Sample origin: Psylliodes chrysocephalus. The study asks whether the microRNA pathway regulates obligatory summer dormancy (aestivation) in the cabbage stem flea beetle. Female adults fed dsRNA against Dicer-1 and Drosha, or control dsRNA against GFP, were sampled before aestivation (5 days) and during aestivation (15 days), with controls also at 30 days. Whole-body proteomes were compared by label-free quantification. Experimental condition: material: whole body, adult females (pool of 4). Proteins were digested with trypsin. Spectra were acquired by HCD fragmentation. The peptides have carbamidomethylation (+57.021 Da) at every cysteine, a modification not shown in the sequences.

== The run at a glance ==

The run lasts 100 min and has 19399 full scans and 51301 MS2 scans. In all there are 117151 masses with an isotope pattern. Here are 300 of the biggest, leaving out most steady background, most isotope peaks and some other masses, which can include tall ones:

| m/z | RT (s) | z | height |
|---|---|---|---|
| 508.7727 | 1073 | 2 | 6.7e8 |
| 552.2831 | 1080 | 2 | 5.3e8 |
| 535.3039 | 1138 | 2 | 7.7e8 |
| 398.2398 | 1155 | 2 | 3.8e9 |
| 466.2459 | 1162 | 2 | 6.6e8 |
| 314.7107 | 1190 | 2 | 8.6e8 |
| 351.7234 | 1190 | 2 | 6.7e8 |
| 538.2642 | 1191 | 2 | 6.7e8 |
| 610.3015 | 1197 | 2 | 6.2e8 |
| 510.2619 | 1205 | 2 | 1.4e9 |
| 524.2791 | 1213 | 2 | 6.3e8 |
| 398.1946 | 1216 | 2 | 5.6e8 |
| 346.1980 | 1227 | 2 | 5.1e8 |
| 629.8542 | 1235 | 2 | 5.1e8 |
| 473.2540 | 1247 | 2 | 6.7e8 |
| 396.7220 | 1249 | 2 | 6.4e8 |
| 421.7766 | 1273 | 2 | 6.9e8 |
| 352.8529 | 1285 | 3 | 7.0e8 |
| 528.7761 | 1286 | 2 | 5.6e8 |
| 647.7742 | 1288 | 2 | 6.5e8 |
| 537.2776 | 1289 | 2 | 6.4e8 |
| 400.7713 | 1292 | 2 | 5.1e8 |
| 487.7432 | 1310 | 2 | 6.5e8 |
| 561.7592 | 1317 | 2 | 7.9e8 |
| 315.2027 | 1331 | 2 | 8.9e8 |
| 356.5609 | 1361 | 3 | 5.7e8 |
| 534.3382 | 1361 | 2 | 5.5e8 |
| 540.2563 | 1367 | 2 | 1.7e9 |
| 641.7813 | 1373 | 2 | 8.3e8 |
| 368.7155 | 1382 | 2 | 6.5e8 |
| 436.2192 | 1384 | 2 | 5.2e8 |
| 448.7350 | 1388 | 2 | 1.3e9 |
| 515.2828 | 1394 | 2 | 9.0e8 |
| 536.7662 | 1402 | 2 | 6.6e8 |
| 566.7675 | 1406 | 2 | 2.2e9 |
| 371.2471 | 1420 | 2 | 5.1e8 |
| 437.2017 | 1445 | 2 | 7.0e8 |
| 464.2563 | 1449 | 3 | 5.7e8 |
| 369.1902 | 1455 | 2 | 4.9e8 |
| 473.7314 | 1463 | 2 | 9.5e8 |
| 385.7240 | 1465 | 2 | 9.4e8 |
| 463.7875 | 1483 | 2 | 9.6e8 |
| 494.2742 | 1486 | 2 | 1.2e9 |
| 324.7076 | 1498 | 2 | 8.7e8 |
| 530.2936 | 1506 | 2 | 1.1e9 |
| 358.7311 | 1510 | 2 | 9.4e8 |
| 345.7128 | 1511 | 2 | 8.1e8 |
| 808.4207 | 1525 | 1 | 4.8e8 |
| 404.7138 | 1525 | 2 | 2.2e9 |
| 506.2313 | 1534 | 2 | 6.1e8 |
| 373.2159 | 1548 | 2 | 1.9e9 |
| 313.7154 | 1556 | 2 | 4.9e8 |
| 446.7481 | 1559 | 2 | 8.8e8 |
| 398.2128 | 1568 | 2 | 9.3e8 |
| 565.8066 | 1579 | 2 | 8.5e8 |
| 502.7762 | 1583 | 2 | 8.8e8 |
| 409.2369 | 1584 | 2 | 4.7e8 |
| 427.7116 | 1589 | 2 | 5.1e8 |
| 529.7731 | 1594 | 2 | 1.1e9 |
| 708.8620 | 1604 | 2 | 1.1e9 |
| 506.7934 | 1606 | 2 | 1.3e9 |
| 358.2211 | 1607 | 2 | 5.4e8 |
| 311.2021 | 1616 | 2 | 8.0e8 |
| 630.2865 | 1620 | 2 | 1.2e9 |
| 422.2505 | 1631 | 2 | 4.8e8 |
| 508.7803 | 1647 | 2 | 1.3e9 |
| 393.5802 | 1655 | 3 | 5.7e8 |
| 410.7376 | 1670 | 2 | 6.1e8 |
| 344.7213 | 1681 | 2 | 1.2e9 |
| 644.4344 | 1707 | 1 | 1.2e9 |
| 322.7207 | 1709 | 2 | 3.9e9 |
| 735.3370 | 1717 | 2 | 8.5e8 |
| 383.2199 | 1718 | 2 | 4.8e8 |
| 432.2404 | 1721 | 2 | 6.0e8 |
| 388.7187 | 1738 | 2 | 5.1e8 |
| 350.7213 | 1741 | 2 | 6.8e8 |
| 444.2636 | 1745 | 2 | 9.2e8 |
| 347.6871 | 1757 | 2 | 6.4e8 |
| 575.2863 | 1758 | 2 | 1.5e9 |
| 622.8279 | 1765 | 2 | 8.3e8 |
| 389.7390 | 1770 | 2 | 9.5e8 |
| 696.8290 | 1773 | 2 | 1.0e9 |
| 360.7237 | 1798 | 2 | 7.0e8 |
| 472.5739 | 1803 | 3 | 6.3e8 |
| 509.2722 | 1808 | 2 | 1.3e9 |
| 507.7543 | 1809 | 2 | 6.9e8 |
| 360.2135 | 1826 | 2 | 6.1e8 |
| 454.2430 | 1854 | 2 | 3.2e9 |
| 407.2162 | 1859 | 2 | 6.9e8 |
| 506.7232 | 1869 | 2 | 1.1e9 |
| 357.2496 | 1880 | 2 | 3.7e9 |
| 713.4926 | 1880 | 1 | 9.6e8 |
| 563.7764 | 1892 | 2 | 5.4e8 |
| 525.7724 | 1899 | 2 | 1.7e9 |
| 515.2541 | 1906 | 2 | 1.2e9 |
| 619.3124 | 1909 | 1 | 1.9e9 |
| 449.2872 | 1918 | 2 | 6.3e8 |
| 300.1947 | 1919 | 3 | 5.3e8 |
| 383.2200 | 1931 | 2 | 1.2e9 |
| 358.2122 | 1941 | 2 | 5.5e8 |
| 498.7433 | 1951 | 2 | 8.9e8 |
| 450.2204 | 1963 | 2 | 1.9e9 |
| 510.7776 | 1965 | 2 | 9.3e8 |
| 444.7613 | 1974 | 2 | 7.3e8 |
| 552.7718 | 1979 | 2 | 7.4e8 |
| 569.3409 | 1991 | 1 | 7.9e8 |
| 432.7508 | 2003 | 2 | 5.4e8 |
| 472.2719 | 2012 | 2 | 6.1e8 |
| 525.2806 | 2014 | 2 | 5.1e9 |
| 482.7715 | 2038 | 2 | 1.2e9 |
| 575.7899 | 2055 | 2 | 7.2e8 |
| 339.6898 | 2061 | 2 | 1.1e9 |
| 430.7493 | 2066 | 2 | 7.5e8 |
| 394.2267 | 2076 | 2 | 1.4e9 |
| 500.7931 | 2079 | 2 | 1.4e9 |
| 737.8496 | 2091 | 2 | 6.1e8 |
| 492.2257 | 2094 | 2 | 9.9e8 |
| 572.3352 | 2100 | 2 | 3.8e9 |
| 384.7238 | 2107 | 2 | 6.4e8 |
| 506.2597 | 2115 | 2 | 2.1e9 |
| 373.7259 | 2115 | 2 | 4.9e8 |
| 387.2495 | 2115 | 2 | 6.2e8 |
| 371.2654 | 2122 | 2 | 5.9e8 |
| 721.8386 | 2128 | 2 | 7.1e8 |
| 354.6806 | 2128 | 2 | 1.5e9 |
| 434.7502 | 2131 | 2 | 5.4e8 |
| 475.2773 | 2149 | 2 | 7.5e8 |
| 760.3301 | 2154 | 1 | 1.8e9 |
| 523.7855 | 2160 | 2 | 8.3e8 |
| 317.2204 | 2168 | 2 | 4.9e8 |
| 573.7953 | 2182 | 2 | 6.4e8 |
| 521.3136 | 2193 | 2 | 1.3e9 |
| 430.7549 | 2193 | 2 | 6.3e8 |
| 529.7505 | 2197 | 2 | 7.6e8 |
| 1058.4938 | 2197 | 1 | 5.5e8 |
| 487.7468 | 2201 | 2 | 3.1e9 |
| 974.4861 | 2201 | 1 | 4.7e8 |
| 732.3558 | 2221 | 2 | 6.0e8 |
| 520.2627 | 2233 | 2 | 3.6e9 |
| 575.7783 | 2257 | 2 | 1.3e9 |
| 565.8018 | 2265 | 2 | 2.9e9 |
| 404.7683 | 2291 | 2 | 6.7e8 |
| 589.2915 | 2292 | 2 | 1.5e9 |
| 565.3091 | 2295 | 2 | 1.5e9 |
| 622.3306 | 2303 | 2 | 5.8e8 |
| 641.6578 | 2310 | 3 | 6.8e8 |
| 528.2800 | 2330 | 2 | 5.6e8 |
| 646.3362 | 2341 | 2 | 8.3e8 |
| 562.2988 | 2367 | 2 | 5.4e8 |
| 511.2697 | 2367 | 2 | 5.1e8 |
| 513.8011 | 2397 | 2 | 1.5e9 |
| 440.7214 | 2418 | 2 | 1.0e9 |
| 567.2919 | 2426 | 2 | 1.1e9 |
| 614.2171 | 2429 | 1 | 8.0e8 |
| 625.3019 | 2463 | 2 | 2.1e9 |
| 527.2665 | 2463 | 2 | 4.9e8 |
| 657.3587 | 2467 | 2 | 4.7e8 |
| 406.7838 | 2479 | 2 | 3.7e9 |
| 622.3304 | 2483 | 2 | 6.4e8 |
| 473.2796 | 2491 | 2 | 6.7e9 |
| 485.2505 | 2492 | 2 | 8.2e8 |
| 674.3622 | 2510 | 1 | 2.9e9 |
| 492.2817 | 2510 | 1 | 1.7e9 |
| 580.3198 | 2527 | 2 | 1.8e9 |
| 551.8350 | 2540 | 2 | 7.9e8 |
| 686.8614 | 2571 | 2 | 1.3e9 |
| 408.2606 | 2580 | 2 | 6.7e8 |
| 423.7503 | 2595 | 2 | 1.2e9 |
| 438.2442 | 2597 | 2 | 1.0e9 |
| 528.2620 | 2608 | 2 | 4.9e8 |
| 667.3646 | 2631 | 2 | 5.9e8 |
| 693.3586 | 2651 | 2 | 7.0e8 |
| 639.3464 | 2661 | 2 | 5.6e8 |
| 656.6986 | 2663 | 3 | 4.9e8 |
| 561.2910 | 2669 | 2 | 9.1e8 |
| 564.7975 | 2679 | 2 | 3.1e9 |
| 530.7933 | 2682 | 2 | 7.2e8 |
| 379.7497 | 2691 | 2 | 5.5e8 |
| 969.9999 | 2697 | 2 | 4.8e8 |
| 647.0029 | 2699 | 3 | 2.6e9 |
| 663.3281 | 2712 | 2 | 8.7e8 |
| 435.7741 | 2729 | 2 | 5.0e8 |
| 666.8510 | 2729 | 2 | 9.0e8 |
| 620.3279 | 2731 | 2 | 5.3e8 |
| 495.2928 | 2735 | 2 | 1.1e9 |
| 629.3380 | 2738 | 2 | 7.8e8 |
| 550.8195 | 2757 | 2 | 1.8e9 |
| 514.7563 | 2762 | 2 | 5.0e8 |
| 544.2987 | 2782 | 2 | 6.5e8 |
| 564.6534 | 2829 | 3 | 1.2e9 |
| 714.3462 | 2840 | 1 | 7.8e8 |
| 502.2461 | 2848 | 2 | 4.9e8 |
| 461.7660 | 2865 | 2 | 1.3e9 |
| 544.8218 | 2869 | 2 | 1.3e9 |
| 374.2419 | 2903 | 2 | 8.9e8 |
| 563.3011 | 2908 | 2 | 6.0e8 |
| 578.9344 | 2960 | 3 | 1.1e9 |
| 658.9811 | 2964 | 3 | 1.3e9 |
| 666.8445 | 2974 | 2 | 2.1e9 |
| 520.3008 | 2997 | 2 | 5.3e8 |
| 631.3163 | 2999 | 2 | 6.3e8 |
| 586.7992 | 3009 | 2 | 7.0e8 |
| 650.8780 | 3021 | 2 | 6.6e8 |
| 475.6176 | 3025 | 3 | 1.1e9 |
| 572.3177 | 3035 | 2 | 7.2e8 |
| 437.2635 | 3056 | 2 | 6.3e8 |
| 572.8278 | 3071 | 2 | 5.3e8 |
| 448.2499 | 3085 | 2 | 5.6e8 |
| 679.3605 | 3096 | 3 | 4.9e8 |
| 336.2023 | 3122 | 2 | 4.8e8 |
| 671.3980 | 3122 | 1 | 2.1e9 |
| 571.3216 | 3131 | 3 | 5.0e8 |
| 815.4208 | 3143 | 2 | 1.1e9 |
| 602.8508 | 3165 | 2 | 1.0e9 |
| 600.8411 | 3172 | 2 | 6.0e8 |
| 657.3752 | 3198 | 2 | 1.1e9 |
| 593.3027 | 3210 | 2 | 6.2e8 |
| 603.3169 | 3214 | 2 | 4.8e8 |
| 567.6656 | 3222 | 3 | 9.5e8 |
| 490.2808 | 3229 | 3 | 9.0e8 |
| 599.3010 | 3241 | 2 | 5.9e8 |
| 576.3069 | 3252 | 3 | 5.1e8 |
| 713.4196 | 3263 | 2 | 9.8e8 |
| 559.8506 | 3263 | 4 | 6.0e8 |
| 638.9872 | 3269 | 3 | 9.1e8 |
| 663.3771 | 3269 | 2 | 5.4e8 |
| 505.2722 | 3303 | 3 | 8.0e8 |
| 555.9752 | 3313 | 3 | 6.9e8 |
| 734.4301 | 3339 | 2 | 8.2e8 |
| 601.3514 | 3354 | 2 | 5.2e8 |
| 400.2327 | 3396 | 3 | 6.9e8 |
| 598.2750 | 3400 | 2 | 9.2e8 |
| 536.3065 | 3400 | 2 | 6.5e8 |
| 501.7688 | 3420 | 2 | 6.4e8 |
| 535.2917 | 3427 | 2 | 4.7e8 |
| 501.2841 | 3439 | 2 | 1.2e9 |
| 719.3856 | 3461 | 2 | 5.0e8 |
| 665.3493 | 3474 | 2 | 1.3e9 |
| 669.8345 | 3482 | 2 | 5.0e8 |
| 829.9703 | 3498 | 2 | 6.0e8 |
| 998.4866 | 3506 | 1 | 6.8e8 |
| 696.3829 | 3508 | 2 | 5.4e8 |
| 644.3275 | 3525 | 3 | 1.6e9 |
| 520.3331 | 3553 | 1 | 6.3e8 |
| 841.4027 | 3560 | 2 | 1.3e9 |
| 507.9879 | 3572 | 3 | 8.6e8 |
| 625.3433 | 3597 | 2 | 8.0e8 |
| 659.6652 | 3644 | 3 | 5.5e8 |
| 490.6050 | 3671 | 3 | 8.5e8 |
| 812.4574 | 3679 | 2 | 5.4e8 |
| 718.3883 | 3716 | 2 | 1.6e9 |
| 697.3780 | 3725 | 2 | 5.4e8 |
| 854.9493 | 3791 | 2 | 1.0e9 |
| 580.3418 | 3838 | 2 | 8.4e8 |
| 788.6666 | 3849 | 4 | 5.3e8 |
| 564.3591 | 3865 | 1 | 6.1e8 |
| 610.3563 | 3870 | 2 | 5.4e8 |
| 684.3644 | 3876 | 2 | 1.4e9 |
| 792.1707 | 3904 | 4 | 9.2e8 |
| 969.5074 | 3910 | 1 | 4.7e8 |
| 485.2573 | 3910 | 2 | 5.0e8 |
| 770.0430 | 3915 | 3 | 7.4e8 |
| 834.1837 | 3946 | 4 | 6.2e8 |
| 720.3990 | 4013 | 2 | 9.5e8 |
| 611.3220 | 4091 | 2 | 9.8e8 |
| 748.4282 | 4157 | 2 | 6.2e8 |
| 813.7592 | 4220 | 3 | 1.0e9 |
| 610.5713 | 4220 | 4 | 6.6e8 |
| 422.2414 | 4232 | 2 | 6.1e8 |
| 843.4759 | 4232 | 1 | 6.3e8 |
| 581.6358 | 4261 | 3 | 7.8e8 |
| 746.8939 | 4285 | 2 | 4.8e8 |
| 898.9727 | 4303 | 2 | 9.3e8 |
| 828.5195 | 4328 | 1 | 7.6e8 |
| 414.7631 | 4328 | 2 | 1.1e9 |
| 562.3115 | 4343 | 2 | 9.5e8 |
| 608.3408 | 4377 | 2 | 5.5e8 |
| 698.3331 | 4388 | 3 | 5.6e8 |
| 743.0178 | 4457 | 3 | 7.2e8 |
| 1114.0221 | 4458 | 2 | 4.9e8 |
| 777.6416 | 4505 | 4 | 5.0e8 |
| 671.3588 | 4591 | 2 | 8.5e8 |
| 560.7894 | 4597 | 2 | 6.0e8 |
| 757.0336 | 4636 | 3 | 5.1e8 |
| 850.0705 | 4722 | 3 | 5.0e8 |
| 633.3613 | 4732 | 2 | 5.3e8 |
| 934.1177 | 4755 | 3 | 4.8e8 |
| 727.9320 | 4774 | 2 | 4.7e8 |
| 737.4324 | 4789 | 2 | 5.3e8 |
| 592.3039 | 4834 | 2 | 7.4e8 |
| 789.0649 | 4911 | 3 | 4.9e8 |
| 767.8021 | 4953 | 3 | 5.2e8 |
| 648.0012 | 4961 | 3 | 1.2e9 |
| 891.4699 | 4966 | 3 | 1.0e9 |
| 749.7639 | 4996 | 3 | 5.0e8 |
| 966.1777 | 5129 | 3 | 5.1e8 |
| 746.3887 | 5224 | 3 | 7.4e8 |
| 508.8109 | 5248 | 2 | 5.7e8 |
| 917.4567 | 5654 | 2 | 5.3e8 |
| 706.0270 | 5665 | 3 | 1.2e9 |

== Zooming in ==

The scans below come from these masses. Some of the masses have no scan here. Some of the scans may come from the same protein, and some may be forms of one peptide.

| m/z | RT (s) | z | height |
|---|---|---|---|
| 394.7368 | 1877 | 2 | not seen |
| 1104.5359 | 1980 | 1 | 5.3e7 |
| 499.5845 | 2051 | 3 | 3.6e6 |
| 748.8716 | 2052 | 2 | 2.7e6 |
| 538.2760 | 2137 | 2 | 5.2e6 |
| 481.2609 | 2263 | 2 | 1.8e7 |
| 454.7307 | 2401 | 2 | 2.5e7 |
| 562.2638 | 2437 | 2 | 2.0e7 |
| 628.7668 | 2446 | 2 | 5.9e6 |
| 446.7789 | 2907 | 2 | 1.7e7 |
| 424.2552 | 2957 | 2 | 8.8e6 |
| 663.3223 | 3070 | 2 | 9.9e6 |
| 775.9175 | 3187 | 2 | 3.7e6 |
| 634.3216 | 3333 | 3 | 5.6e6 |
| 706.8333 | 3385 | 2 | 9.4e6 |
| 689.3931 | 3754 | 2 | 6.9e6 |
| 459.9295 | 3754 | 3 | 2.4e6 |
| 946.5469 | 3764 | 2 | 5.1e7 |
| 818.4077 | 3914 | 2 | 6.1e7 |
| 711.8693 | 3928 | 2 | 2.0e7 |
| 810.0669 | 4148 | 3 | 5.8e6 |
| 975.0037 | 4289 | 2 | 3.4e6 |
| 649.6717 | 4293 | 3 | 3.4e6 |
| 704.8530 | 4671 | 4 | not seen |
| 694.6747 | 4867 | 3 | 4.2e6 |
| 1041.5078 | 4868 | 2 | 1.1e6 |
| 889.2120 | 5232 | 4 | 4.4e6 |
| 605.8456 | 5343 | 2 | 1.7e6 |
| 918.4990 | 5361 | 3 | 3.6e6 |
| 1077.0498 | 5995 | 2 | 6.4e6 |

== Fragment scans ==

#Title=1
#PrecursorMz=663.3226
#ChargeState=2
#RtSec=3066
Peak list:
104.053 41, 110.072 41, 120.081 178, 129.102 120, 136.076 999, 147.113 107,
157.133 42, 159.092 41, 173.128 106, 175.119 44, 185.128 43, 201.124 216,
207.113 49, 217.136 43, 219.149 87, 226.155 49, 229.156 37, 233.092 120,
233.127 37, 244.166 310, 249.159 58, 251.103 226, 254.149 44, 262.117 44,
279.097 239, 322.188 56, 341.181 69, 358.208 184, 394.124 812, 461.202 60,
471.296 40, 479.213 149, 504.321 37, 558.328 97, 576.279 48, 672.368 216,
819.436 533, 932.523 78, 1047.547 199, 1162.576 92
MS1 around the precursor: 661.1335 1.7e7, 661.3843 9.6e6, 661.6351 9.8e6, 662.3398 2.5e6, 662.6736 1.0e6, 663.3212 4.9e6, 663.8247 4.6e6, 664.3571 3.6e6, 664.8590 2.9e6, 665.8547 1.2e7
Ions assigned:
mz,ion
120.081,immonium F
129.102,y1-H2O
136.076,immonium Y
147.113,y1
173.128,int(SL-CO)
201.124,int(SL)
226.155,y2-H2O
244.166,y2
251.103,a2
262.117,int(FN)
279.097,b2
341.181,y3-NH3
358.208,y3
394.124,b3
471.296,y4
558.328,y5
672.368,y6
819.436,y7
932.523,y8
1047.547,y9
1162.576,y10
Interpretation: YDDIFNSLNPK
Est. probability: 99%
Source protein: Achaete scute target 1 (PSYICH_LOCUS4680, A0A9P0CJ58)

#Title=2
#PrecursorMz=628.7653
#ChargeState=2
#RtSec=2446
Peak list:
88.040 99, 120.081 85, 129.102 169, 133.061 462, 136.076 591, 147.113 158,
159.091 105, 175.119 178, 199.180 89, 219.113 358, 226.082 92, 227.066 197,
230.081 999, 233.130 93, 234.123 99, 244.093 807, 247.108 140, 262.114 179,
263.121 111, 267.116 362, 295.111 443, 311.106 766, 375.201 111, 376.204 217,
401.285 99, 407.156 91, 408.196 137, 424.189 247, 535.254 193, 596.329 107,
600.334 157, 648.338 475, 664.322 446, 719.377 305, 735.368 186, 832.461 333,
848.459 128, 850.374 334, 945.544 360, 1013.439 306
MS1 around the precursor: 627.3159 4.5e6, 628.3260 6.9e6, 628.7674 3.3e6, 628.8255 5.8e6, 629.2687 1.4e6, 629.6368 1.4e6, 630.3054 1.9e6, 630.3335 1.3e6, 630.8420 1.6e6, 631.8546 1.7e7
Ions assigned:
mz,ion
88.040,a1
129.102,y1-H2O
136.076,immonium Y
147.113,y1
159.091,immonium W
226.082,b2-H2O
227.066,b2-NH3
244.093,b2
407.156,b3
535.254,y4
850.374,y6
1013.439,y7
Interpretation: DQYWECLDK
Est. probability: 75%
Next best: something else, probability 25%
Source protein: Cytochrome c oxidase assembly factor 6 homolog (PSYICH_LOCUS8410, A0A9P0D151), if the peptide is right
Probably mixed in: YM(ox)ILAPATMTK, charge 2, m/z 628.33; its peaks: b2 311.106, b3 424.189, y6 648.338, y7 719.377, y8 832.461, y9 945.544

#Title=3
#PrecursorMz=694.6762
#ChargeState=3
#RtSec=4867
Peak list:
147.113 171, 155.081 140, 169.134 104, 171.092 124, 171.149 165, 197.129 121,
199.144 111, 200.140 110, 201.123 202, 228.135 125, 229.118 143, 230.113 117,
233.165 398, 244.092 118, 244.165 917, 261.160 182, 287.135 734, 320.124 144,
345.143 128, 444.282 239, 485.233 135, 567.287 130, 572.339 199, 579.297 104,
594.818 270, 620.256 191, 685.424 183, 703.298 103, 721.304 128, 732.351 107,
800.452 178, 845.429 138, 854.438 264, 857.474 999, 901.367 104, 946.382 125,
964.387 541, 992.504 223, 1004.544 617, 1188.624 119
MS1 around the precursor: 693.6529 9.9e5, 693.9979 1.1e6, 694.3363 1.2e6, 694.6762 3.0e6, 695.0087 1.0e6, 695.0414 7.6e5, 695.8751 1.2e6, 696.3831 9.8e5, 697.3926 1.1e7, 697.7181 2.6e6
Ions assigned:
mz,ion
147.113,y1
201.123,int(SL)
229.118,int(DL)
230.113,int(TQ)
233.165,a2
244.092,int(QD)
244.165,y2
261.160,b2
320.124,int(FGD)
444.282,y4
572.339,y5
620.256,b5
685.424,y6
703.298,b6-H2O
721.304,b6
800.452,y7
857.474,y8
946.382,b8-H2O
964.387,b8
1004.544,y9
Interpretation: LFDDETQDLFGDLQSLPK selected as M+1
Est. probability: 99%
Source protein: a variant or close relative of Achaete scute target 1 (PSYICH_LOCUS4680, A0A9P0CJ58)

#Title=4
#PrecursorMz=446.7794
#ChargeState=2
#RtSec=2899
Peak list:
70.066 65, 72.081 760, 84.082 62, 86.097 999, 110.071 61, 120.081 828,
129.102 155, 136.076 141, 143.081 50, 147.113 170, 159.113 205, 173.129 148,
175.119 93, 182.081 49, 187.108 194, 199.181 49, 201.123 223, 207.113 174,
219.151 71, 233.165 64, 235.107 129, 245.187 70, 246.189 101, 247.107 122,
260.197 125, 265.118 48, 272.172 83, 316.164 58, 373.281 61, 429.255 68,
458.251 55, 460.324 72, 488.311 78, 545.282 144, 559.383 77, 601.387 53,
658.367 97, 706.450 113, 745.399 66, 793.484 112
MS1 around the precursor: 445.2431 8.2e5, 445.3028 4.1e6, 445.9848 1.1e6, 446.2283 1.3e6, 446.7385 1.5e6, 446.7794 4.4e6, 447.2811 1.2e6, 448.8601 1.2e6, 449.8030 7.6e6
Ions assigned:
mz,ion
72.081,immonium V
84.082,immonium K-NH3
86.097,immonium L/I
120.081,immonium F
129.102,y1-H2O
147.113,y1
159.113,a2
173.129,int(SI-CO)
187.108,b2
201.123,int(SI)
260.197,y2
316.164,b3-H2O
373.281,y3
559.383,y5
706.450,y6
793.484,y7
Interpretation: VSFVSILK
Est. probability: 99%
Source protein: Uncharacterized protein (PSYICH_LOCUS12538, A0A9P0GGH5)
Probably mixed in: FSISWPR, charge 2, m/z 446.74; its peaks: y1 175.119, b2 235.107, y2 272.172, y3 458.251, y4 545.282, y5 658.367, y6 745.399

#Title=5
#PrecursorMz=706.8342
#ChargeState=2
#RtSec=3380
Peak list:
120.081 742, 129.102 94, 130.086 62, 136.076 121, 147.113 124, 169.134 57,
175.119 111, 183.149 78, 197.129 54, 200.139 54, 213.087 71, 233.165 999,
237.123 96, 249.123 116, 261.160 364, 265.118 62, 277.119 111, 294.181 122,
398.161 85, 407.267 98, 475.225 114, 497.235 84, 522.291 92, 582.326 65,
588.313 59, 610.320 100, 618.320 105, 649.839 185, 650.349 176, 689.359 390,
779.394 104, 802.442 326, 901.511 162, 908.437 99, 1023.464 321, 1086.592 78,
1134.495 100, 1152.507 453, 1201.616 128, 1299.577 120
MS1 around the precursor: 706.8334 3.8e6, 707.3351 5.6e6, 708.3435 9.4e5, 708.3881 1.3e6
Ions assigned:
mz,ion
120.081,immonium F
129.102,y1-H2O
130.086,y1-NH3
147.113,y1
233.165,a2
249.123,int(FE-CO)
261.160,b2
277.119,int(FE)
294.181,y2
407.267,y3
522.291,y4
650.349,y5
779.394,y6
908.437,y7
1023.464,y8
1134.495,y9-H2O
1152.507,y9
1299.577,y10
Interpretation: LFEDEEQDLFK
Est. probability: 99%
Source protein: Achaete scute target 1 (PSYICH_LOCUS4680, A0A9P0CJ58)

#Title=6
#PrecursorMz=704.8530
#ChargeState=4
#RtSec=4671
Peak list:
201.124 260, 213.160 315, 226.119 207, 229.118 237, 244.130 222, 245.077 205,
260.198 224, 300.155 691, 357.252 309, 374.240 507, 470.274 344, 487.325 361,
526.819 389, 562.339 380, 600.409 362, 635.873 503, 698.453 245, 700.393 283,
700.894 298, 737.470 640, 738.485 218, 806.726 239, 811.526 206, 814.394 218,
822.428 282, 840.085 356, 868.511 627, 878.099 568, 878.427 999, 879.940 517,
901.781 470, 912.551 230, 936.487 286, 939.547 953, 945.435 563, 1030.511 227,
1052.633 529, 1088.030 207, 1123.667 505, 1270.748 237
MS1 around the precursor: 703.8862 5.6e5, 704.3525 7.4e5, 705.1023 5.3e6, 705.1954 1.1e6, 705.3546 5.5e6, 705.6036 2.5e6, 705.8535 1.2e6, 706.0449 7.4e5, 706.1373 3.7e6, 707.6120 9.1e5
Ions assigned:
mz,ion
201.124,int(LD-CO)
229.118,int(LD)
244.130,int(DK)
245.077,int(DE)
260.198,y2
300.155,b3
374.240,y3
470.274,y8²⁺
487.325,y4
526.819,y9²⁺
562.339,y10²⁺
600.409,y5
635.873,y11²⁺
700.393,y12²⁺
700.894,y12²⁺+i
737.470,y6
806.726,y21³⁺
814.394,b8
822.428,y14²⁺
868.511,y7
878.099,y23³⁺
878.427,y23³⁺+i
879.940,y15²⁺
901.781,y24³⁺
936.487,y16²⁺
939.547,y8
945.435,b9
1030.511,y18²⁺
1052.633,y9
1088.030,y19²⁺
1123.667,y10
1270.748,y11
Interpretation: LADVDKDGMLDDEEFALAMHLINIK
Est. probability: 99%
Source protein: Achaete scute target 1 (PSYICH_LOCUS4680, A0A9P0CJ58)

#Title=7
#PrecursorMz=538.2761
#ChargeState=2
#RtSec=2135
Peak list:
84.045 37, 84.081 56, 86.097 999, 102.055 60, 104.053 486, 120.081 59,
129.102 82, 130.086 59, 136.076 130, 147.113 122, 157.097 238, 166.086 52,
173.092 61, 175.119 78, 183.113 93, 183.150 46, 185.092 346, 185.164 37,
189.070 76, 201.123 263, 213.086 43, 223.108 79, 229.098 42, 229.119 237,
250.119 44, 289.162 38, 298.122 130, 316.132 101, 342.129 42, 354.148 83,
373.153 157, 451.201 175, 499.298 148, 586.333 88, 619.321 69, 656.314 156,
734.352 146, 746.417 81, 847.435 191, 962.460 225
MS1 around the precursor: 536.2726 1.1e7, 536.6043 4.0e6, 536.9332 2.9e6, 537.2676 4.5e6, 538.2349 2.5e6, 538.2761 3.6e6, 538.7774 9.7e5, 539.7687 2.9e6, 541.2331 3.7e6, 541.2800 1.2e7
Ions assigned:
mz,ion
84.081,immonium K-NH3
86.097,immonium L/I
104.053,immonium M
129.102,y1-H2O
130.086,y1-NH3
147.113,y1
201.123,a2
229.119,b2
619.321,y5
734.352,y6
847.435,y7
962.460,y8
Interpretation: IDLDNNMIK
Est. probability: 99%
Source protein: Uncharacterized protein (PSYICH_LOCUS12538, A0A9P0GGH5)

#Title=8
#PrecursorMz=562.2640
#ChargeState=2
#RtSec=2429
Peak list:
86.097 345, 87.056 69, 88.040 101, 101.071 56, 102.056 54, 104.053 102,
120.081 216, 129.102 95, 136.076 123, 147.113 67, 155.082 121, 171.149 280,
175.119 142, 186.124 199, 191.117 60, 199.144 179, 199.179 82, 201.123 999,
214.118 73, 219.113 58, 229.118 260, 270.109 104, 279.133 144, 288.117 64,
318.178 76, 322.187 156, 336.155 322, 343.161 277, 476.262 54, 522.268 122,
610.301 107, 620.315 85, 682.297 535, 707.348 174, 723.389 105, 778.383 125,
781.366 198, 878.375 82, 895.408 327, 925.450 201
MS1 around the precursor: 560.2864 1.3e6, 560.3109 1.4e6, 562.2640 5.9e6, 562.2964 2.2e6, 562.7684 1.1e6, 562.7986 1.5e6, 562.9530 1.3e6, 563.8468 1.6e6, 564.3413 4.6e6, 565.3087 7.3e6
Ions assigned:
mz,ion
86.097,immonium L/I
87.056,immonium N
88.040,a1
102.056,immonium E
120.081,immonium F
175.119,y1
186.124,int(NV-CO)
201.123,a2
214.118,int(NV)
229.118,b2
322.187,y2
343.161,b3
522.268,y4
682.297,y5
781.366,y6
878.375,y7-NH3
895.408,y7
Interpretation: DINVCAEFR
Est. probability: 99%
Source protein: Cytochrome c oxidase assembly factor 6 homolog (PSYICH_LOCUS8410, A0A9P0D151)
Probably mixed in: VVFASGSPFGR, charge 2, m/z 562.30; its peaks: b2 199.144, y4 476.262, y6 620.315, y7 707.348, y8 778.383, y9 925.450

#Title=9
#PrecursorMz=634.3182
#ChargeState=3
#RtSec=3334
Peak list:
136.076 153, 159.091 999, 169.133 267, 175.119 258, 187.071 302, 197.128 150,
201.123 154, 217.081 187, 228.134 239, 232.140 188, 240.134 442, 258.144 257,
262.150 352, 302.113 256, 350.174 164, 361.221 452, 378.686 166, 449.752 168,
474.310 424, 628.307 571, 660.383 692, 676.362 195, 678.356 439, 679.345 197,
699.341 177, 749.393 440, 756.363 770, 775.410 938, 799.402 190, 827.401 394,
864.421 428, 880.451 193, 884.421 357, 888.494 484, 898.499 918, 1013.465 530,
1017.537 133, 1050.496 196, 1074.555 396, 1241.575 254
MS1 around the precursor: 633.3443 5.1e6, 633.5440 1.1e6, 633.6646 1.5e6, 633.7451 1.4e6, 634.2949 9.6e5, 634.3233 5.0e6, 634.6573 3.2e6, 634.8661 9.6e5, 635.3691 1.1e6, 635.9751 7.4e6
Ions assigned:
mz,ion
159.091,immonium W
175.119,y1
187.071,int(GE)
262.150,y2
302.113,int(DW)
350.174,b7²⁺
361.221,y3
378.686,b8²⁺
628.307,b6
660.383,y5
699.341,b7
756.363,b8
775.410,y6
799.402,a9
827.401,b9
864.421,y17-NH3²⁺
884.421,b10
888.494,y7
1013.465,b11
1017.537,y8
1074.555,y9
1241.575,b13
Interpretation: RGEGIDAGAGELDWIVSR
Est. probability: 90%
Source protein: Achaete scute target 1 (PSYICH_LOCUS4680, A0A9P0CJ58)

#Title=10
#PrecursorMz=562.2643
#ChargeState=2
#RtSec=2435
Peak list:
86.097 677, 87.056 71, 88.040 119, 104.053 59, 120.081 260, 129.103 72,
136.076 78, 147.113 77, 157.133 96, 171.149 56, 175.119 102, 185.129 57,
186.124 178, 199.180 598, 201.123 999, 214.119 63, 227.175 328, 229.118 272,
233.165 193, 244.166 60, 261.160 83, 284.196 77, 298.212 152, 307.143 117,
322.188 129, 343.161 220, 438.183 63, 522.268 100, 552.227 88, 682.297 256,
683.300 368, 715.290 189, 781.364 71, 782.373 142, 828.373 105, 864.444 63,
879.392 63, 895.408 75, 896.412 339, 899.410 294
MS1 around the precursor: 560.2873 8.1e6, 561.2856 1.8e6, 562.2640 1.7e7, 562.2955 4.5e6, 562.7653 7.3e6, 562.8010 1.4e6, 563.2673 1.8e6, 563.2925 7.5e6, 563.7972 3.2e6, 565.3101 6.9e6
The same precursor as scan 8 and at about the same time. The peaks in common include that scan's b2, b3, y1, y2, y4, y5, y6 and y7.
Ions assigned:
mz,ion
86.097,immonium L/I
87.056,immonium N
88.040,a1
120.081,immonium F
175.119,y1
186.124,int(NV-CO)
201.123,a2
214.119,int(NV)
229.118,b2
322.188,y2
343.161,b3
522.268,y4
682.297,y5
781.364,y6
895.408,y7
Interpretation: DINVCAEFR
Est. probability: 99%
Source protein: Cytochrome c oxidase assembly factor 6 homolog (PSYICH_LOCUS8410, A0A9P0D151)

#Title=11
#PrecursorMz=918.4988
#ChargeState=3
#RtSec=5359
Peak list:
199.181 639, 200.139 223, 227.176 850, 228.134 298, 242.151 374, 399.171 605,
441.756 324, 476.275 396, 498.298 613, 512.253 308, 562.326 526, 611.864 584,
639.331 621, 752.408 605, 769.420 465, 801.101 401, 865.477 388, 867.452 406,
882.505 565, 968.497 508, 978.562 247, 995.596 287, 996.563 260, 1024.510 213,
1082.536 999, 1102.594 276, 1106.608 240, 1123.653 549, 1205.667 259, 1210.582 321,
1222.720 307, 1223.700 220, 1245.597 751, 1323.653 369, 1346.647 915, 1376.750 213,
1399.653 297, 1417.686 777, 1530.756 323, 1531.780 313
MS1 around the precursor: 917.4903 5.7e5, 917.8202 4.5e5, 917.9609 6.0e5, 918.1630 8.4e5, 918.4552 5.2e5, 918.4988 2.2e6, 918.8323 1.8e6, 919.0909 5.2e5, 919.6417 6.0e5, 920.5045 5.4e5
Ions assigned:
mz,ion
199.181,a2
200.139,int(IN-CO)
227.176,b2
228.134,int(IN)
242.151,int(LQ)
476.275,y4
639.331,y5
752.408,y6
769.420,b7
865.477,b8-NH3
867.452,y7
882.505,b8
968.497,y8
978.562,b9-NH3
995.596,b9
1082.536,y9
1106.608,b10-NH3
1123.653,b10
1205.667,b11-NH3
1222.720,b11
1245.597,y10
1346.647,y11
1376.750,precursor²⁺
1399.653,y12-H2O
1417.686,y12
1530.756,y13
Interpretation: LLINSNNLLQVLATYNTDIYDTIK selected as M+1
Est. probability: 99%
Source protein: Uncharacterized protein (PSYICH_LOCUS12538, A0A9P0GGH5)

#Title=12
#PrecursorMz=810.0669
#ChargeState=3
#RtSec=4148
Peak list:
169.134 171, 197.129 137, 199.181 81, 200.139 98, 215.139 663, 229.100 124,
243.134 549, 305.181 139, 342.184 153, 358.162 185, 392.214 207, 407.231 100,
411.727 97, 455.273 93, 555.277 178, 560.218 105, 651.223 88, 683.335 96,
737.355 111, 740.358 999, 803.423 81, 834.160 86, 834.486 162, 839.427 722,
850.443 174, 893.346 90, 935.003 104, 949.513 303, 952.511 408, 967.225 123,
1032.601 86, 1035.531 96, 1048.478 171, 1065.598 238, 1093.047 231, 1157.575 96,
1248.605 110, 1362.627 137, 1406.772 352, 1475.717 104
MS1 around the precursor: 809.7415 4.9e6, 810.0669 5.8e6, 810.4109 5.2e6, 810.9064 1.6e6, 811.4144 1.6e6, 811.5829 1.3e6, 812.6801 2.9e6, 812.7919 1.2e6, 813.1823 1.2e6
Ions assigned:
mz,ion
200.139,int(AK)
215.139,a2
229.100,int(PM)
243.134,b2
305.181,y3
342.184,int(PMI)
358.162,b3
392.214,y4
555.277,y5
560.218,b5
683.335,y6
740.358,y7
839.427,y8
893.346,b8
952.511,y9
1035.531,y19²⁺
1065.598,y10
1093.047,y20²⁺
1157.575,y21²⁺
1362.627,b12
1406.772,y13
1475.717,b13
Interpretation: LEDSDFDAKPMILLVGQYSTGK selected as M+1
Est. probability: 90%
Source protein: Achaete scute target 1 (PSYICH_LOCUS4680, A0A9P0CJ58)

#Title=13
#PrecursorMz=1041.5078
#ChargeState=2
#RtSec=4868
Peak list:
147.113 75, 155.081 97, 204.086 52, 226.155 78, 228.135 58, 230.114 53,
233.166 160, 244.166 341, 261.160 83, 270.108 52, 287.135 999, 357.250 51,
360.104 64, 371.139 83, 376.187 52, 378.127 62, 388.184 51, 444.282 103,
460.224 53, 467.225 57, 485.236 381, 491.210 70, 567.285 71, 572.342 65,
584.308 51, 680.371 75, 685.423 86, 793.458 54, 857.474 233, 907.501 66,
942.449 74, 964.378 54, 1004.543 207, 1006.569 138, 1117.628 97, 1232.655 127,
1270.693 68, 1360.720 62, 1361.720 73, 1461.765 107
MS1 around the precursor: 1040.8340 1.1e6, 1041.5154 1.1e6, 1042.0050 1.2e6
Ions assigned:
mz,ion
147.113,y1
226.155,y2-H2O
230.114,int(TQ)
233.166,a2
244.166,y2
261.160,b2
357.250,y3
360.104,int(DDE)
376.187,b3
378.127,int(FDD)
444.282,y4
491.210,b4
572.342,y5
685.423,y6
857.474,y8
1004.543,y9
1117.628,y10
1232.655,y11
1360.720,y12
1361.720,y12+i
1461.765,y13
Interpretation: LFDDETQDLFGDLQSLPK selected as M+1
Est. probability: 99%
Source protein: a variant or close relative of Achaete scute target 1 (PSYICH_LOCUS4680, A0A9P0CJ58)

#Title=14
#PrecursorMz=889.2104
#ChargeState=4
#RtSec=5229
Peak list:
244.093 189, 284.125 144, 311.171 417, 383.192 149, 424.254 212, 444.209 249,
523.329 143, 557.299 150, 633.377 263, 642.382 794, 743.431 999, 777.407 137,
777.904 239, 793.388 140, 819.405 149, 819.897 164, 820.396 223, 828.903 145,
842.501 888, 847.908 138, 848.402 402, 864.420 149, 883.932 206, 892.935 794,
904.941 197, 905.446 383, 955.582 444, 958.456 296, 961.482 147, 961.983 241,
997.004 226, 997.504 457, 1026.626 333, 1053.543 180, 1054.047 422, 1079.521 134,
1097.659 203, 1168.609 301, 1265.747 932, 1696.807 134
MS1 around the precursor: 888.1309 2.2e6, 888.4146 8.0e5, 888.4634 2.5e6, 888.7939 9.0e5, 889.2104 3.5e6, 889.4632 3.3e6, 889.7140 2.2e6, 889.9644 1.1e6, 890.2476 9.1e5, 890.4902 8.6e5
Ions assigned:
mz,ion
244.093,int(EN)
284.125,int(PAD)
311.171,int(PAAA)
383.192,int(PADV)
424.254,int(PAAAL)
523.329,int(PAAALV)
633.377,y13²⁺
642.382,y6
743.431,y7
793.388,b14²⁺
819.897,b15-H2O²⁺
820.396,b15-NH3²⁺
828.903,b15²⁺
842.501,y8
864.420,b16²⁺
883.932,b17-H2O²⁺
892.935,b17²⁺
955.582,y9
958.456,b18²⁺
1026.626,y10
1097.659,y11
1265.747,y13
Interpretation: FADENGYNHPLTLLAAGMIAGMPAAALVTPADVIK selected as M+1
Est. probability: 90%
Source protein: Calcium-binding mitochondrial carrier protein Aralar1 (PSYICH_LOCUS9443, A0A9P0GAA9)

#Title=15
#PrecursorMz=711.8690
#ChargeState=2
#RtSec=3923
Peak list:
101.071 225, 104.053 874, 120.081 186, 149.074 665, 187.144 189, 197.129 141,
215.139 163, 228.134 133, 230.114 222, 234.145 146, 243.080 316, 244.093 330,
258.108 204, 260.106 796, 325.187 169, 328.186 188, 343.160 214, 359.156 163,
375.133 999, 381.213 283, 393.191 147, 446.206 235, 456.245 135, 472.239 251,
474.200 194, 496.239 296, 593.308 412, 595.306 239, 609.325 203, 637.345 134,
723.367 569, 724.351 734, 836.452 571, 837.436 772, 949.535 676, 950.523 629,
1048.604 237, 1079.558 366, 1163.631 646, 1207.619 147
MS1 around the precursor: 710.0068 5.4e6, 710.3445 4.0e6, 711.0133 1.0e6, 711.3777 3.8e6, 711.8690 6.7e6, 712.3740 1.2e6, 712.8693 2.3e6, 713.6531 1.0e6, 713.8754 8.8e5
Ions assigned:
mz,ion
101.071,immonium Q
104.053,immonium M
120.081,immonium F
228.134,int(IN)
234.145,y2
243.080,b2-NH3
244.093,int(QD)
260.106,b2
328.186,int(DVL)
343.160,int(QDV)
375.133,b3
381.213,y3
446.206,a4
456.245,int(QDVL)
474.200,b4
496.239,y4
609.325,y5
637.345,y11-H2O²⁺
723.367,y6
836.452,y7
949.535,y8
1048.604,y9
1163.631,y10
Interpretation: MQDVLINLDFSK
Est. probability: 99%
Source protein: Achaete scute target 1 (PSYICH_LOCUS4680, A0A9P0CJ58)

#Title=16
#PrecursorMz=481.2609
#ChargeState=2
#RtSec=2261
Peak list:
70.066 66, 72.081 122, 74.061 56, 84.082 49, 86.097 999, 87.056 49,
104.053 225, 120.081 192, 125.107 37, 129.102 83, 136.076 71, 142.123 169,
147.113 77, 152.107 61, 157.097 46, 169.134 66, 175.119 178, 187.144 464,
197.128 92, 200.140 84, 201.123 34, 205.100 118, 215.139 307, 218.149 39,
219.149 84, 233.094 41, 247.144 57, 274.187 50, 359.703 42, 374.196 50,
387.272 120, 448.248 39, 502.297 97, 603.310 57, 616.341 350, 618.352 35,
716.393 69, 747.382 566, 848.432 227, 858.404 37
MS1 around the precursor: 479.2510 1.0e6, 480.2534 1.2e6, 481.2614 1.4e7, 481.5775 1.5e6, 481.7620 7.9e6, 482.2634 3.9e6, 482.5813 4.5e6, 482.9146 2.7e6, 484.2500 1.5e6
Ions assigned:
mz,ion
72.081,immonium V
74.061,immonium T
86.097,immonium L/I
87.056,immonium N
104.053,immonium M
175.119,y1
187.144,a2
197.128,b2-H2O
205.100,int(TM-CO)
215.139,b2
233.094,int(TM)
274.187,y2
374.196,y6²⁺
387.272,y3
502.297,y4
616.341,y5
747.382,y6
848.432,y7
Interpretation: LTMNDLVR
Est. probability: 99%
Source protein: Calcium-binding mitochondrial carrier protein Aralar1 (PSYICH_LOCUS9443, A0A9P0GAA9)

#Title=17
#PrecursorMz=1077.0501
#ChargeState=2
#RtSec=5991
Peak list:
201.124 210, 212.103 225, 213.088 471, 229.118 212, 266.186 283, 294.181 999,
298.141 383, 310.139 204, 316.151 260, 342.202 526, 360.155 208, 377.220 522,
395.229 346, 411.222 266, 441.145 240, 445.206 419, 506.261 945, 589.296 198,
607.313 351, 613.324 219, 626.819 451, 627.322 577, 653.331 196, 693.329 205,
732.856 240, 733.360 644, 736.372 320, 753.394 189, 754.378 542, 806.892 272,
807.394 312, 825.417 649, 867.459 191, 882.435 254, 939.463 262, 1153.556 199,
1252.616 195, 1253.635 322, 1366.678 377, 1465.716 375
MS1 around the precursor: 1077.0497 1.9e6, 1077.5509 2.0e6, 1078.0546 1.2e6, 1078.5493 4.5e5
Ions assigned: no ion series assigned
Interpretation: none found

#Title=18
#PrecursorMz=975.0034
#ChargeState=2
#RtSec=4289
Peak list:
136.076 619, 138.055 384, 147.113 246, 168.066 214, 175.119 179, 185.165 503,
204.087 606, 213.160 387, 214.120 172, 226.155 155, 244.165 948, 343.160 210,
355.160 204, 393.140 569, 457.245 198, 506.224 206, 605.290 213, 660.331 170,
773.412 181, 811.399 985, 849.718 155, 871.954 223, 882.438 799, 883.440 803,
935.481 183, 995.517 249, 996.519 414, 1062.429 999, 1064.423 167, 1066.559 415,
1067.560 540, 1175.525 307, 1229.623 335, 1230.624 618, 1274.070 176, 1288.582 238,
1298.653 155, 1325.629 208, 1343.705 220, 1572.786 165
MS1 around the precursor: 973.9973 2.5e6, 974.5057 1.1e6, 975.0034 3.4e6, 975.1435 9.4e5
Ions assigned:
mz,ion
136.076,immonium Y
147.113,y1
185.165,a2
213.160,b2
343.160,int(NDL)
355.160,int(PEQ)
393.140,int(YND)
457.245,y3
506.224,int(YNDL)
605.290,b5
811.399,y6
882.438,y7
883.440,y7+i
995.517,y8
996.519,y8+i
1066.559,y9
1067.560,y9+i
1229.623,y10
1230.624,y10+i
Interpretation: IVYNDLYAIAPEQYFK selected as M+2
Est. probability: 99%
Source protein: Calcium-binding mitochondrial carrier protein Aralar1 (PSYICH_LOCUS9443, A0A9P0GAA9)

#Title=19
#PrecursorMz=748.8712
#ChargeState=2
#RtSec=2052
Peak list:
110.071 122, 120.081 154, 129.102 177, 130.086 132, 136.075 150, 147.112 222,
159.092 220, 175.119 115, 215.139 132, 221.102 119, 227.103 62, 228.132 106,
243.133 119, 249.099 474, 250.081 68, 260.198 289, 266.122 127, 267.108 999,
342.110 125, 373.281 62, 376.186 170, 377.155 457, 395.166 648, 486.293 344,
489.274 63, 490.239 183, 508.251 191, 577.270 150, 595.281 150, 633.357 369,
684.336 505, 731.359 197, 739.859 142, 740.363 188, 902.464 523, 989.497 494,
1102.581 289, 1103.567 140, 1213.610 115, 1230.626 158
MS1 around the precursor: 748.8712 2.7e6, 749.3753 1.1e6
Ions assigned:
mz,ion
110.071,immonium H
120.081,immonium F
129.102,y1-H2O
130.086,y1-NH3
147.112,y1
215.139,int(EI-CO)
227.103,int(PE)
243.133,int(EI)
249.099,b2-H2O
260.198,y2
266.122,int(HQ)
267.108,b2
377.155,b3-H2O
395.166,b3
486.293,y4
490.239,b4-H2O
508.251,b4
577.270,b5-H2O
595.281,b5
633.357,y5
731.359,b7-H2O
739.859,precursor-H2O²⁺
740.363,precursor-NH3²⁺
902.464,y8
989.497,y9
1102.581,y10
1213.610,y11-NH3
1230.626,y11
Interpretation: EHQISPGDFPEIK
Est. probability: 99%
Source protein: Achaete scute target 1 (PSYICH_LOCUS4680, A0A9P0CJ58)

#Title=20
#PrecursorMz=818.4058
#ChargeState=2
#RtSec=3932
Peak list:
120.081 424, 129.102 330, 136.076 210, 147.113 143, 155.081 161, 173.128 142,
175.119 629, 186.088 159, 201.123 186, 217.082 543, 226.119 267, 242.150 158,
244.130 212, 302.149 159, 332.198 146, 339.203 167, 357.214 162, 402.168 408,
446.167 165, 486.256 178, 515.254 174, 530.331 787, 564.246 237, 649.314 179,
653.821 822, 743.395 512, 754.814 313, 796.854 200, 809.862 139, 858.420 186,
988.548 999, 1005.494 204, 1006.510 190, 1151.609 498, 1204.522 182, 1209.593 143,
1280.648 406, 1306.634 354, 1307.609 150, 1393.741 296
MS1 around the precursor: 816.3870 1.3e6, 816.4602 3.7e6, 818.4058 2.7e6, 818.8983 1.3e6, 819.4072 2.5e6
Ions assigned:
mz,ion
120.081,immonium F
129.102,y1-H2O
147.113,y1
217.082,b2
242.150,int(ALG)
302.149,int(PGF)
339.203,int(PALG)
564.246,int(PGFFD)
653.821,y12²⁺
743.395,y7
858.420,y8
1005.494,y9
1209.593,y11
1306.634,y12
Interpretation: SELPGFFDPALGEEK
Est. probability: 90%
Source protein: J domain-containing protein (PSYICH_LOCUS5325, A0A9P0CL94)
Probably mixed in: DKLEYPDIEFLVR, charge 2, m/z 818.94; its peaks: y1 175.119, b2 244.130, b3 357.214, b4 486.256, y8 988.548, y9 1151.609, y10 1280.648, y11 1393.741

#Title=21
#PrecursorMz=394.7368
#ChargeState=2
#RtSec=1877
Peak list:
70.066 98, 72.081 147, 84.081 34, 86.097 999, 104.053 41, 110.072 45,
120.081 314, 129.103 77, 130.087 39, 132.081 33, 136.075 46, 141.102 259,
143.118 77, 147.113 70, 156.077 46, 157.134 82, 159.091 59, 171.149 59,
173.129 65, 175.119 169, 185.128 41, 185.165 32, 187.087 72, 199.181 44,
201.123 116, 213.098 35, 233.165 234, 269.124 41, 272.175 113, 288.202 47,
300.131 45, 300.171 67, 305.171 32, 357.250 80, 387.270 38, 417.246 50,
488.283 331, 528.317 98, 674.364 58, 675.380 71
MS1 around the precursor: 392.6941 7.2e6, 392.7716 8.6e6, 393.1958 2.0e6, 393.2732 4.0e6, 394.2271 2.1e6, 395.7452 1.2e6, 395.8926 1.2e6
Ions assigned:
mz,ion
70.066,immonium P
84.081,immonium K-NH3
86.097,immonium L/I
120.081,immonium F
129.103,y1-H2O
130.087,y1-NH3
147.113,y1
233.165,a2
269.124,int(GNP)
300.171,b3-H2O
357.250,y3
528.317,y5
675.380,y6
Interpretation: LFGNPLK
Est. probability: 70%
Next best: something else, probability 30%
Source protein: Uncharacterized protein (PSYICH_LOCUS3398, A0A9P0G9N7), if the peptide is right

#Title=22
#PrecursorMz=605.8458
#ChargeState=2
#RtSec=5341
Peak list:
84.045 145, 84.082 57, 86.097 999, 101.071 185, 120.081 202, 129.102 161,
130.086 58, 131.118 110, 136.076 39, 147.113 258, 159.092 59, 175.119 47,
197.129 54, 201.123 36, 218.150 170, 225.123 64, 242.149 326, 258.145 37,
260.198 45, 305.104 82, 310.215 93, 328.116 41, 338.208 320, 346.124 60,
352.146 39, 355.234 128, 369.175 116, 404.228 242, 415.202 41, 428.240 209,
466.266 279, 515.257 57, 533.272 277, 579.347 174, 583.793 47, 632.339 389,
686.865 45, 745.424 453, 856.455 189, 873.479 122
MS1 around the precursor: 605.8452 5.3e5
Ions assigned:
mz,ion
84.045,a1
84.082,immonium K-NH3
86.097,immonium L/I
101.071,immonium Q
129.102,y1-H2O
130.086,y1-NH3
147.113,y1
159.092,immonium W
197.129,a2
201.123,y2-NH3
218.150,y2
225.123,b2
242.149,int(LQ)
310.215,a3
338.208,b3
355.234,int(LLQ)
404.228,y3
428.240,y7-H2O²⁺
466.266,b4
515.257,y4-H2O
533.272,y4
579.347,b5
632.339,y5
745.424,y6
856.455,y7-NH3
873.479,y7
Interpretation: (pyro)-QLLQLVEWAK
Est. probability: 99%
Source protein: Nuclear receptor subfamily 2 group B member 4 (PSYICH_LOCUS6110, A0A9P0CP12)

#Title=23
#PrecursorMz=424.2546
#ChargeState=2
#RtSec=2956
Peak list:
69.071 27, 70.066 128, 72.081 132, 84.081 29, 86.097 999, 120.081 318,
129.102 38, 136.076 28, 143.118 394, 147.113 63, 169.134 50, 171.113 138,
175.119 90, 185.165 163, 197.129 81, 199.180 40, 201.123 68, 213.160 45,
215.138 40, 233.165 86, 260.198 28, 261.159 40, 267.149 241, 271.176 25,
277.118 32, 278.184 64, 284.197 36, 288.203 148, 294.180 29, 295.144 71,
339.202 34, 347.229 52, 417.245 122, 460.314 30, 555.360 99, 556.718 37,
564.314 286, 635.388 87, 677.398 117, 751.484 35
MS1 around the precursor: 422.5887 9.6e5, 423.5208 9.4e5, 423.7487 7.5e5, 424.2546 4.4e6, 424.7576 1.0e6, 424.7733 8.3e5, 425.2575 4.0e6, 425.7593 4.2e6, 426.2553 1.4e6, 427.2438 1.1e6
Ions assigned:
mz,ion
86.097,immonium L/I
120.081,immonium F
143.118,a2
171.113,b2
175.119,y1
233.165,int(IF-CO)
261.159,int(IF)
271.176,y2-NH3
277.118,int(FE)
284.197,b3
288.203,y2
339.202,y5²⁺
417.245,y3
564.314,y4
677.398,y5
Interpretation: GLIFEIR
Est. probability: 99%
Source protein: PX domain-containing protein (PSYICH_LOCUS8778, A0A9P0CZ32)

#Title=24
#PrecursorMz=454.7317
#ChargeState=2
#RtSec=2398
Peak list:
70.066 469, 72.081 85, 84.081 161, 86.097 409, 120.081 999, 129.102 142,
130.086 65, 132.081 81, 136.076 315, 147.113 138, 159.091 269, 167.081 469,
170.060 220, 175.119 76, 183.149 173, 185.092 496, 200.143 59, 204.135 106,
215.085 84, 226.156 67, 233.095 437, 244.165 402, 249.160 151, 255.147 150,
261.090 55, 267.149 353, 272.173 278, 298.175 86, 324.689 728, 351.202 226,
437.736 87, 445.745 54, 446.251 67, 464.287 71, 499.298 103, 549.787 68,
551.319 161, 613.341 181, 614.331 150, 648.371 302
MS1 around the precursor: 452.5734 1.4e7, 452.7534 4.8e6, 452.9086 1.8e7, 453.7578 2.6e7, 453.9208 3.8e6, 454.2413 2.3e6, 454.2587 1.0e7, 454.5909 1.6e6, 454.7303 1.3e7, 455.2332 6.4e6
Ions assigned:
mz,ion
70.066,immonium P
84.081,immonium K-NH3
86.097,immonium L/I
120.081,immonium F
129.102,y1-H2O
130.086,y1-NH3
147.113,y1
167.081,int(PS-H2O)
185.092,int(PS)
204.135,y2
233.095,a2
261.090,b2
298.175,int(PSI)
324.689,y6²⁺
351.202,y3
464.287,y4
551.319,y5
648.371,y6
Interpretation: EMPSIFGK
Est. probability: 99%
Source protein: Achaete scute target 1 (PSYICH_LOCUS4680, A0A9P0CJ58)

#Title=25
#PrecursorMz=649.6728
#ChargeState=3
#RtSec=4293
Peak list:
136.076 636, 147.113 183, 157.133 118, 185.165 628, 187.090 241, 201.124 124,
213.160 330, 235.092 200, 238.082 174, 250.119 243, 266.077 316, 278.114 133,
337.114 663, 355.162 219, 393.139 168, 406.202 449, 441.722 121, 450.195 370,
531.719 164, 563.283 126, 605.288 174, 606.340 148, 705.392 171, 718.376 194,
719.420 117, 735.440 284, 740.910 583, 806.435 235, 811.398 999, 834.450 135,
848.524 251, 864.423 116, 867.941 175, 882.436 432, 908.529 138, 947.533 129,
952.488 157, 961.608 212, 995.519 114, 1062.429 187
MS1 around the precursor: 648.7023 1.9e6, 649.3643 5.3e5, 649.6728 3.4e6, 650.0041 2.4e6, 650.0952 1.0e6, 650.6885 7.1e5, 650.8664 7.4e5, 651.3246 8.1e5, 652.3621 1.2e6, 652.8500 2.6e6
Ions assigned:
mz,ion
136.076,immonium Y
147.113,y1
185.165,a2
213.160,b2
250.119,int(YN-CO)
278.114,int(YN)
355.162,int(PEQ)
393.139,int(YND)
406.202,y6²⁺
441.722,y7²⁺
605.288,b5
718.376,b6
811.398,y6
882.436,y7
995.519,y8
Interpretation: IVYNDLYAIAPEQYFK
Est. probability: 90%
Source protein: Calcium-binding mitochondrial carrier protein Aralar1 (PSYICH_LOCUS9443, A0A9P0GAA9)

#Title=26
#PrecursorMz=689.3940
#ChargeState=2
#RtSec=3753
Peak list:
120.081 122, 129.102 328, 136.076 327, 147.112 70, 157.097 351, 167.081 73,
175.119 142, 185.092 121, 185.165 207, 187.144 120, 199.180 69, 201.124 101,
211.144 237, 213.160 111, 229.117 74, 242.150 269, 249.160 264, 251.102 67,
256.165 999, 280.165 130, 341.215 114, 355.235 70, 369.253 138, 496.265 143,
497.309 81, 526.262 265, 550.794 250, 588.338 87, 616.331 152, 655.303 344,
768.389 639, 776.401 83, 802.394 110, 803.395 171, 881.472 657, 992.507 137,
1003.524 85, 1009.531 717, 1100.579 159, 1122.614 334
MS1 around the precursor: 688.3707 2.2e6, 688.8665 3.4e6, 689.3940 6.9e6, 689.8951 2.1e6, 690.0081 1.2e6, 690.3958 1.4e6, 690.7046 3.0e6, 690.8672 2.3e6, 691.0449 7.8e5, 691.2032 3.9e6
Ions assigned:
mz,ion
129.102,a2
136.076,immonium Y
157.097,b2
175.119,y1
185.165,int(VI-CO)
213.160,int(VI)
242.150,int(IQ)
256.165,b3
341.215,int(VIQ)
355.235,int(IQI)
369.253,b4
496.265,y8-H2O²⁺
497.309,b5
526.262,y4
655.303,y5
768.389,y6
881.472,y7
992.507,y8-NH3
1009.531,y8
1122.614,y9
Interpretation: GVVIQILESTYR
Est. probability: 99%
Source protein: Calcium-binding mitochondrial carrier protein Aralar1 (PSYICH_LOCUS9443, A0A9P0GAA9)

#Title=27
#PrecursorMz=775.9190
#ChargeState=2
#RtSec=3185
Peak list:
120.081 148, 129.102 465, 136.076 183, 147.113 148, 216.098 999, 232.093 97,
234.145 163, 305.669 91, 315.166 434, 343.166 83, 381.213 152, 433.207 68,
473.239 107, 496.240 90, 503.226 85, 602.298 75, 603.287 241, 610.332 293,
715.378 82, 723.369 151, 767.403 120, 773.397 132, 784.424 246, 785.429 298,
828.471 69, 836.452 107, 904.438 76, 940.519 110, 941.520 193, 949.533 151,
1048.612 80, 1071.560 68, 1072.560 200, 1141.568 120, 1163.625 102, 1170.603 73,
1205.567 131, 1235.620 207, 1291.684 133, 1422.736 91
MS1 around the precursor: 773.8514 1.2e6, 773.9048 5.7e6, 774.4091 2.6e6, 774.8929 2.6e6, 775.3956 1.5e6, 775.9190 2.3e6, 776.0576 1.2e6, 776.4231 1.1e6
Against scan 15, the neutral mass is about 128.10 Da heavier. Shared peaks include scan 15's y2, y3, y4, y6, y7, y8, y9 and y10. Shifted by that mass: that scan's b3 to 503.226 (b4 here), b4 to 602.298 (b5 here).
Ions assigned:
mz,ion
120.081,immonium F
129.102,y1-H2O
147.113,y1
234.145,y2
381.213,y3
496.240,y4
503.226,b4
602.298,b5
715.378,b6
723.369,y6
767.403,precursor-NH3²⁺
828.471,b7
836.452,y7
949.533,y8
1048.612,y9
1163.625,y10
1170.603,b10
1291.684,y11
1422.736,y12
Interpretation: KMQDVLINLDFSK
Est. probability: 99%
Source protein: Achaete scute target 1 (PSYICH_LOCUS4680, A0A9P0CJ58)
Probably mixed in: TNVYMGVPTIYYK, charge 2, m/z 774.89; its peaks: b2 216.098, b3 315.166, y3 473.239, y6 784.424, y8 940.519, y9 1071.560

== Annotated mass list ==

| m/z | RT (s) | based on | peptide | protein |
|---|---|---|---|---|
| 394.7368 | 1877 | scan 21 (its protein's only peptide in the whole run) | LFGNPLK (uncertain) | Uncharacterized protein (A0A9P0G9N7), if the peptide is right (rests on one peptide) |
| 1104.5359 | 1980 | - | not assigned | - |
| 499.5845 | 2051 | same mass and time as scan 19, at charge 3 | EHQISPGDFPEIK | Achaete scute target 1 (A0A9P0CJ58) |
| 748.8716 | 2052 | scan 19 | EHQISPGDFPEIK | Achaete scute target 1 (A0A9P0CJ58) |
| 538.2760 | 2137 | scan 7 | IDLDNNMIK | Uncharacterized protein (A0A9P0GGH5) |
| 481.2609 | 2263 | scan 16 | LTMNDLVR | Calcium-binding mitochondrial carrier protein Aralar1 (A0A9P0GAA9) |
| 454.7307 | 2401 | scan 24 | EMPSIFGK | Achaete scute target 1 (A0A9P0CJ58) |
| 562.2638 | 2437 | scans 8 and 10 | DINVCAEFR | Cytochrome c oxidase assembly factor 6 homolog (A0A9P0D151) |
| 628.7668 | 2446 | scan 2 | DQYWECLDK (uncertain) | Cytochrome c oxidase assembly factor 6 homolog (A0A9P0D151), if the peptide is right |
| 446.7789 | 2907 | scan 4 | VSFVSILK | Uncharacterized protein (A0A9P0GGH5) |
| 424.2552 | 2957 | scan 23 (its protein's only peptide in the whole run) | GLIFEIR | PX domain-containing protein (A0A9P0CZ32) (rests on one peptide) |
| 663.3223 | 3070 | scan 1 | YDDIFNSLNPK | Achaete scute target 1 (A0A9P0CJ58) |
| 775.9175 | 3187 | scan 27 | KMQDVLINLDFSK | Achaete scute target 1 (A0A9P0CJ58) |
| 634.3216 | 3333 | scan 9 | RGEGIDAGAGELDWIVSR | Achaete scute target 1 (A0A9P0CJ58) |
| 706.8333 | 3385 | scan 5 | LFEDEEQDLFK | Achaete scute target 1 (A0A9P0CJ58) |
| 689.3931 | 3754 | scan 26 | GVVIQILESTYR | Calcium-binding mitochondrial carrier protein Aralar1 (A0A9P0GAA9) |
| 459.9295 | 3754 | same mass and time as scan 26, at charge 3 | GVVIQILESTYR | Calcium-binding mitochondrial carrier protein Aralar1 (A0A9P0GAA9) |
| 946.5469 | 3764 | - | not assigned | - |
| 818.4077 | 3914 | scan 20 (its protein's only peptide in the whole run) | SELPGFFDPALGEEK | J domain-containing protein (A0A9P0CL94) (rests on one peptide) |
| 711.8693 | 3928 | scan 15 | MQDVLINLDFSK | Achaete scute target 1 (A0A9P0CJ58) |
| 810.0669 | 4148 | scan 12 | LEDSDFDAKPMILLVGQYSTGK selected as M+1 | Achaete scute target 1 (A0A9P0CJ58) |
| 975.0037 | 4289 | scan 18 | IVYNDLYAIAPEQYFK selected as M+2 | Calcium-binding mitochondrial carrier protein Aralar1 (A0A9P0GAA9) |
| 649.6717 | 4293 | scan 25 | IVYNDLYAIAPEQYFK | Calcium-binding mitochondrial carrier protein Aralar1 (A0A9P0GAA9) |
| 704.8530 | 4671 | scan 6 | LADVDKDGMLDDEEFALAMHLINIK | Achaete scute target 1 (A0A9P0CJ58) |
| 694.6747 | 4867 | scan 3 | LFDDETQDLFGDLQSLPK selected as M+1 | a variant or close relative of Achaete scute target 1 (A0A9P0CJ58) |
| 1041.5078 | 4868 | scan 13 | LFDDETQDLFGDLQSLPK selected as M+1 | a variant or close relative of Achaete scute target 1 (A0A9P0CJ58) |
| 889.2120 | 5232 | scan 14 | FADENGYNHPLTLLAAGMIAGMPAAALVTPADVIK selected as M+1 | Calcium-binding mitochondrial carrier protein Aralar1 (A0A9P0GAA9) |
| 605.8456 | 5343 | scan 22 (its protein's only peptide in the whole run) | (pyro)-QLLQLVEWAK | Nuclear receptor subfamily 2 group B member 4 (A0A9P0CP12) (rests on one peptide) |
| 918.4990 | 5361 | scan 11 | LLINSNNLLQVLATYNTDIYDTIK selected as M+1 | Uncharacterized protein (A0A9P0GGH5) |
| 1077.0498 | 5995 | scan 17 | not assigned | - |

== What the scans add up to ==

- Scans 1, 3, 5, 6, 9, 12, 13, 15, 19, 24 and 27: 10 peptides of Achaete scute target 1 (PSYICH_LOCUS4680, A0A9P0CJ58) or of its close relatives.
- Scans 4, 7 and 11: 3 peptides of Uncharacterized protein (PSYICH_LOCUS12538, A0A9P0GGH5). These scans cover residues 50-73, 214-222 and 418-425 of its 462 residues.
- Scans 14, 16, 18, 25 and 26: 4 peptides of Calcium-binding mitochondrial carrier protein Aralar1 (PSYICH_LOCUS9443, A0A9P0GAA9). These scans cover residues 138-153, 172-183, 260-267 and 362-396 of its 520 residues.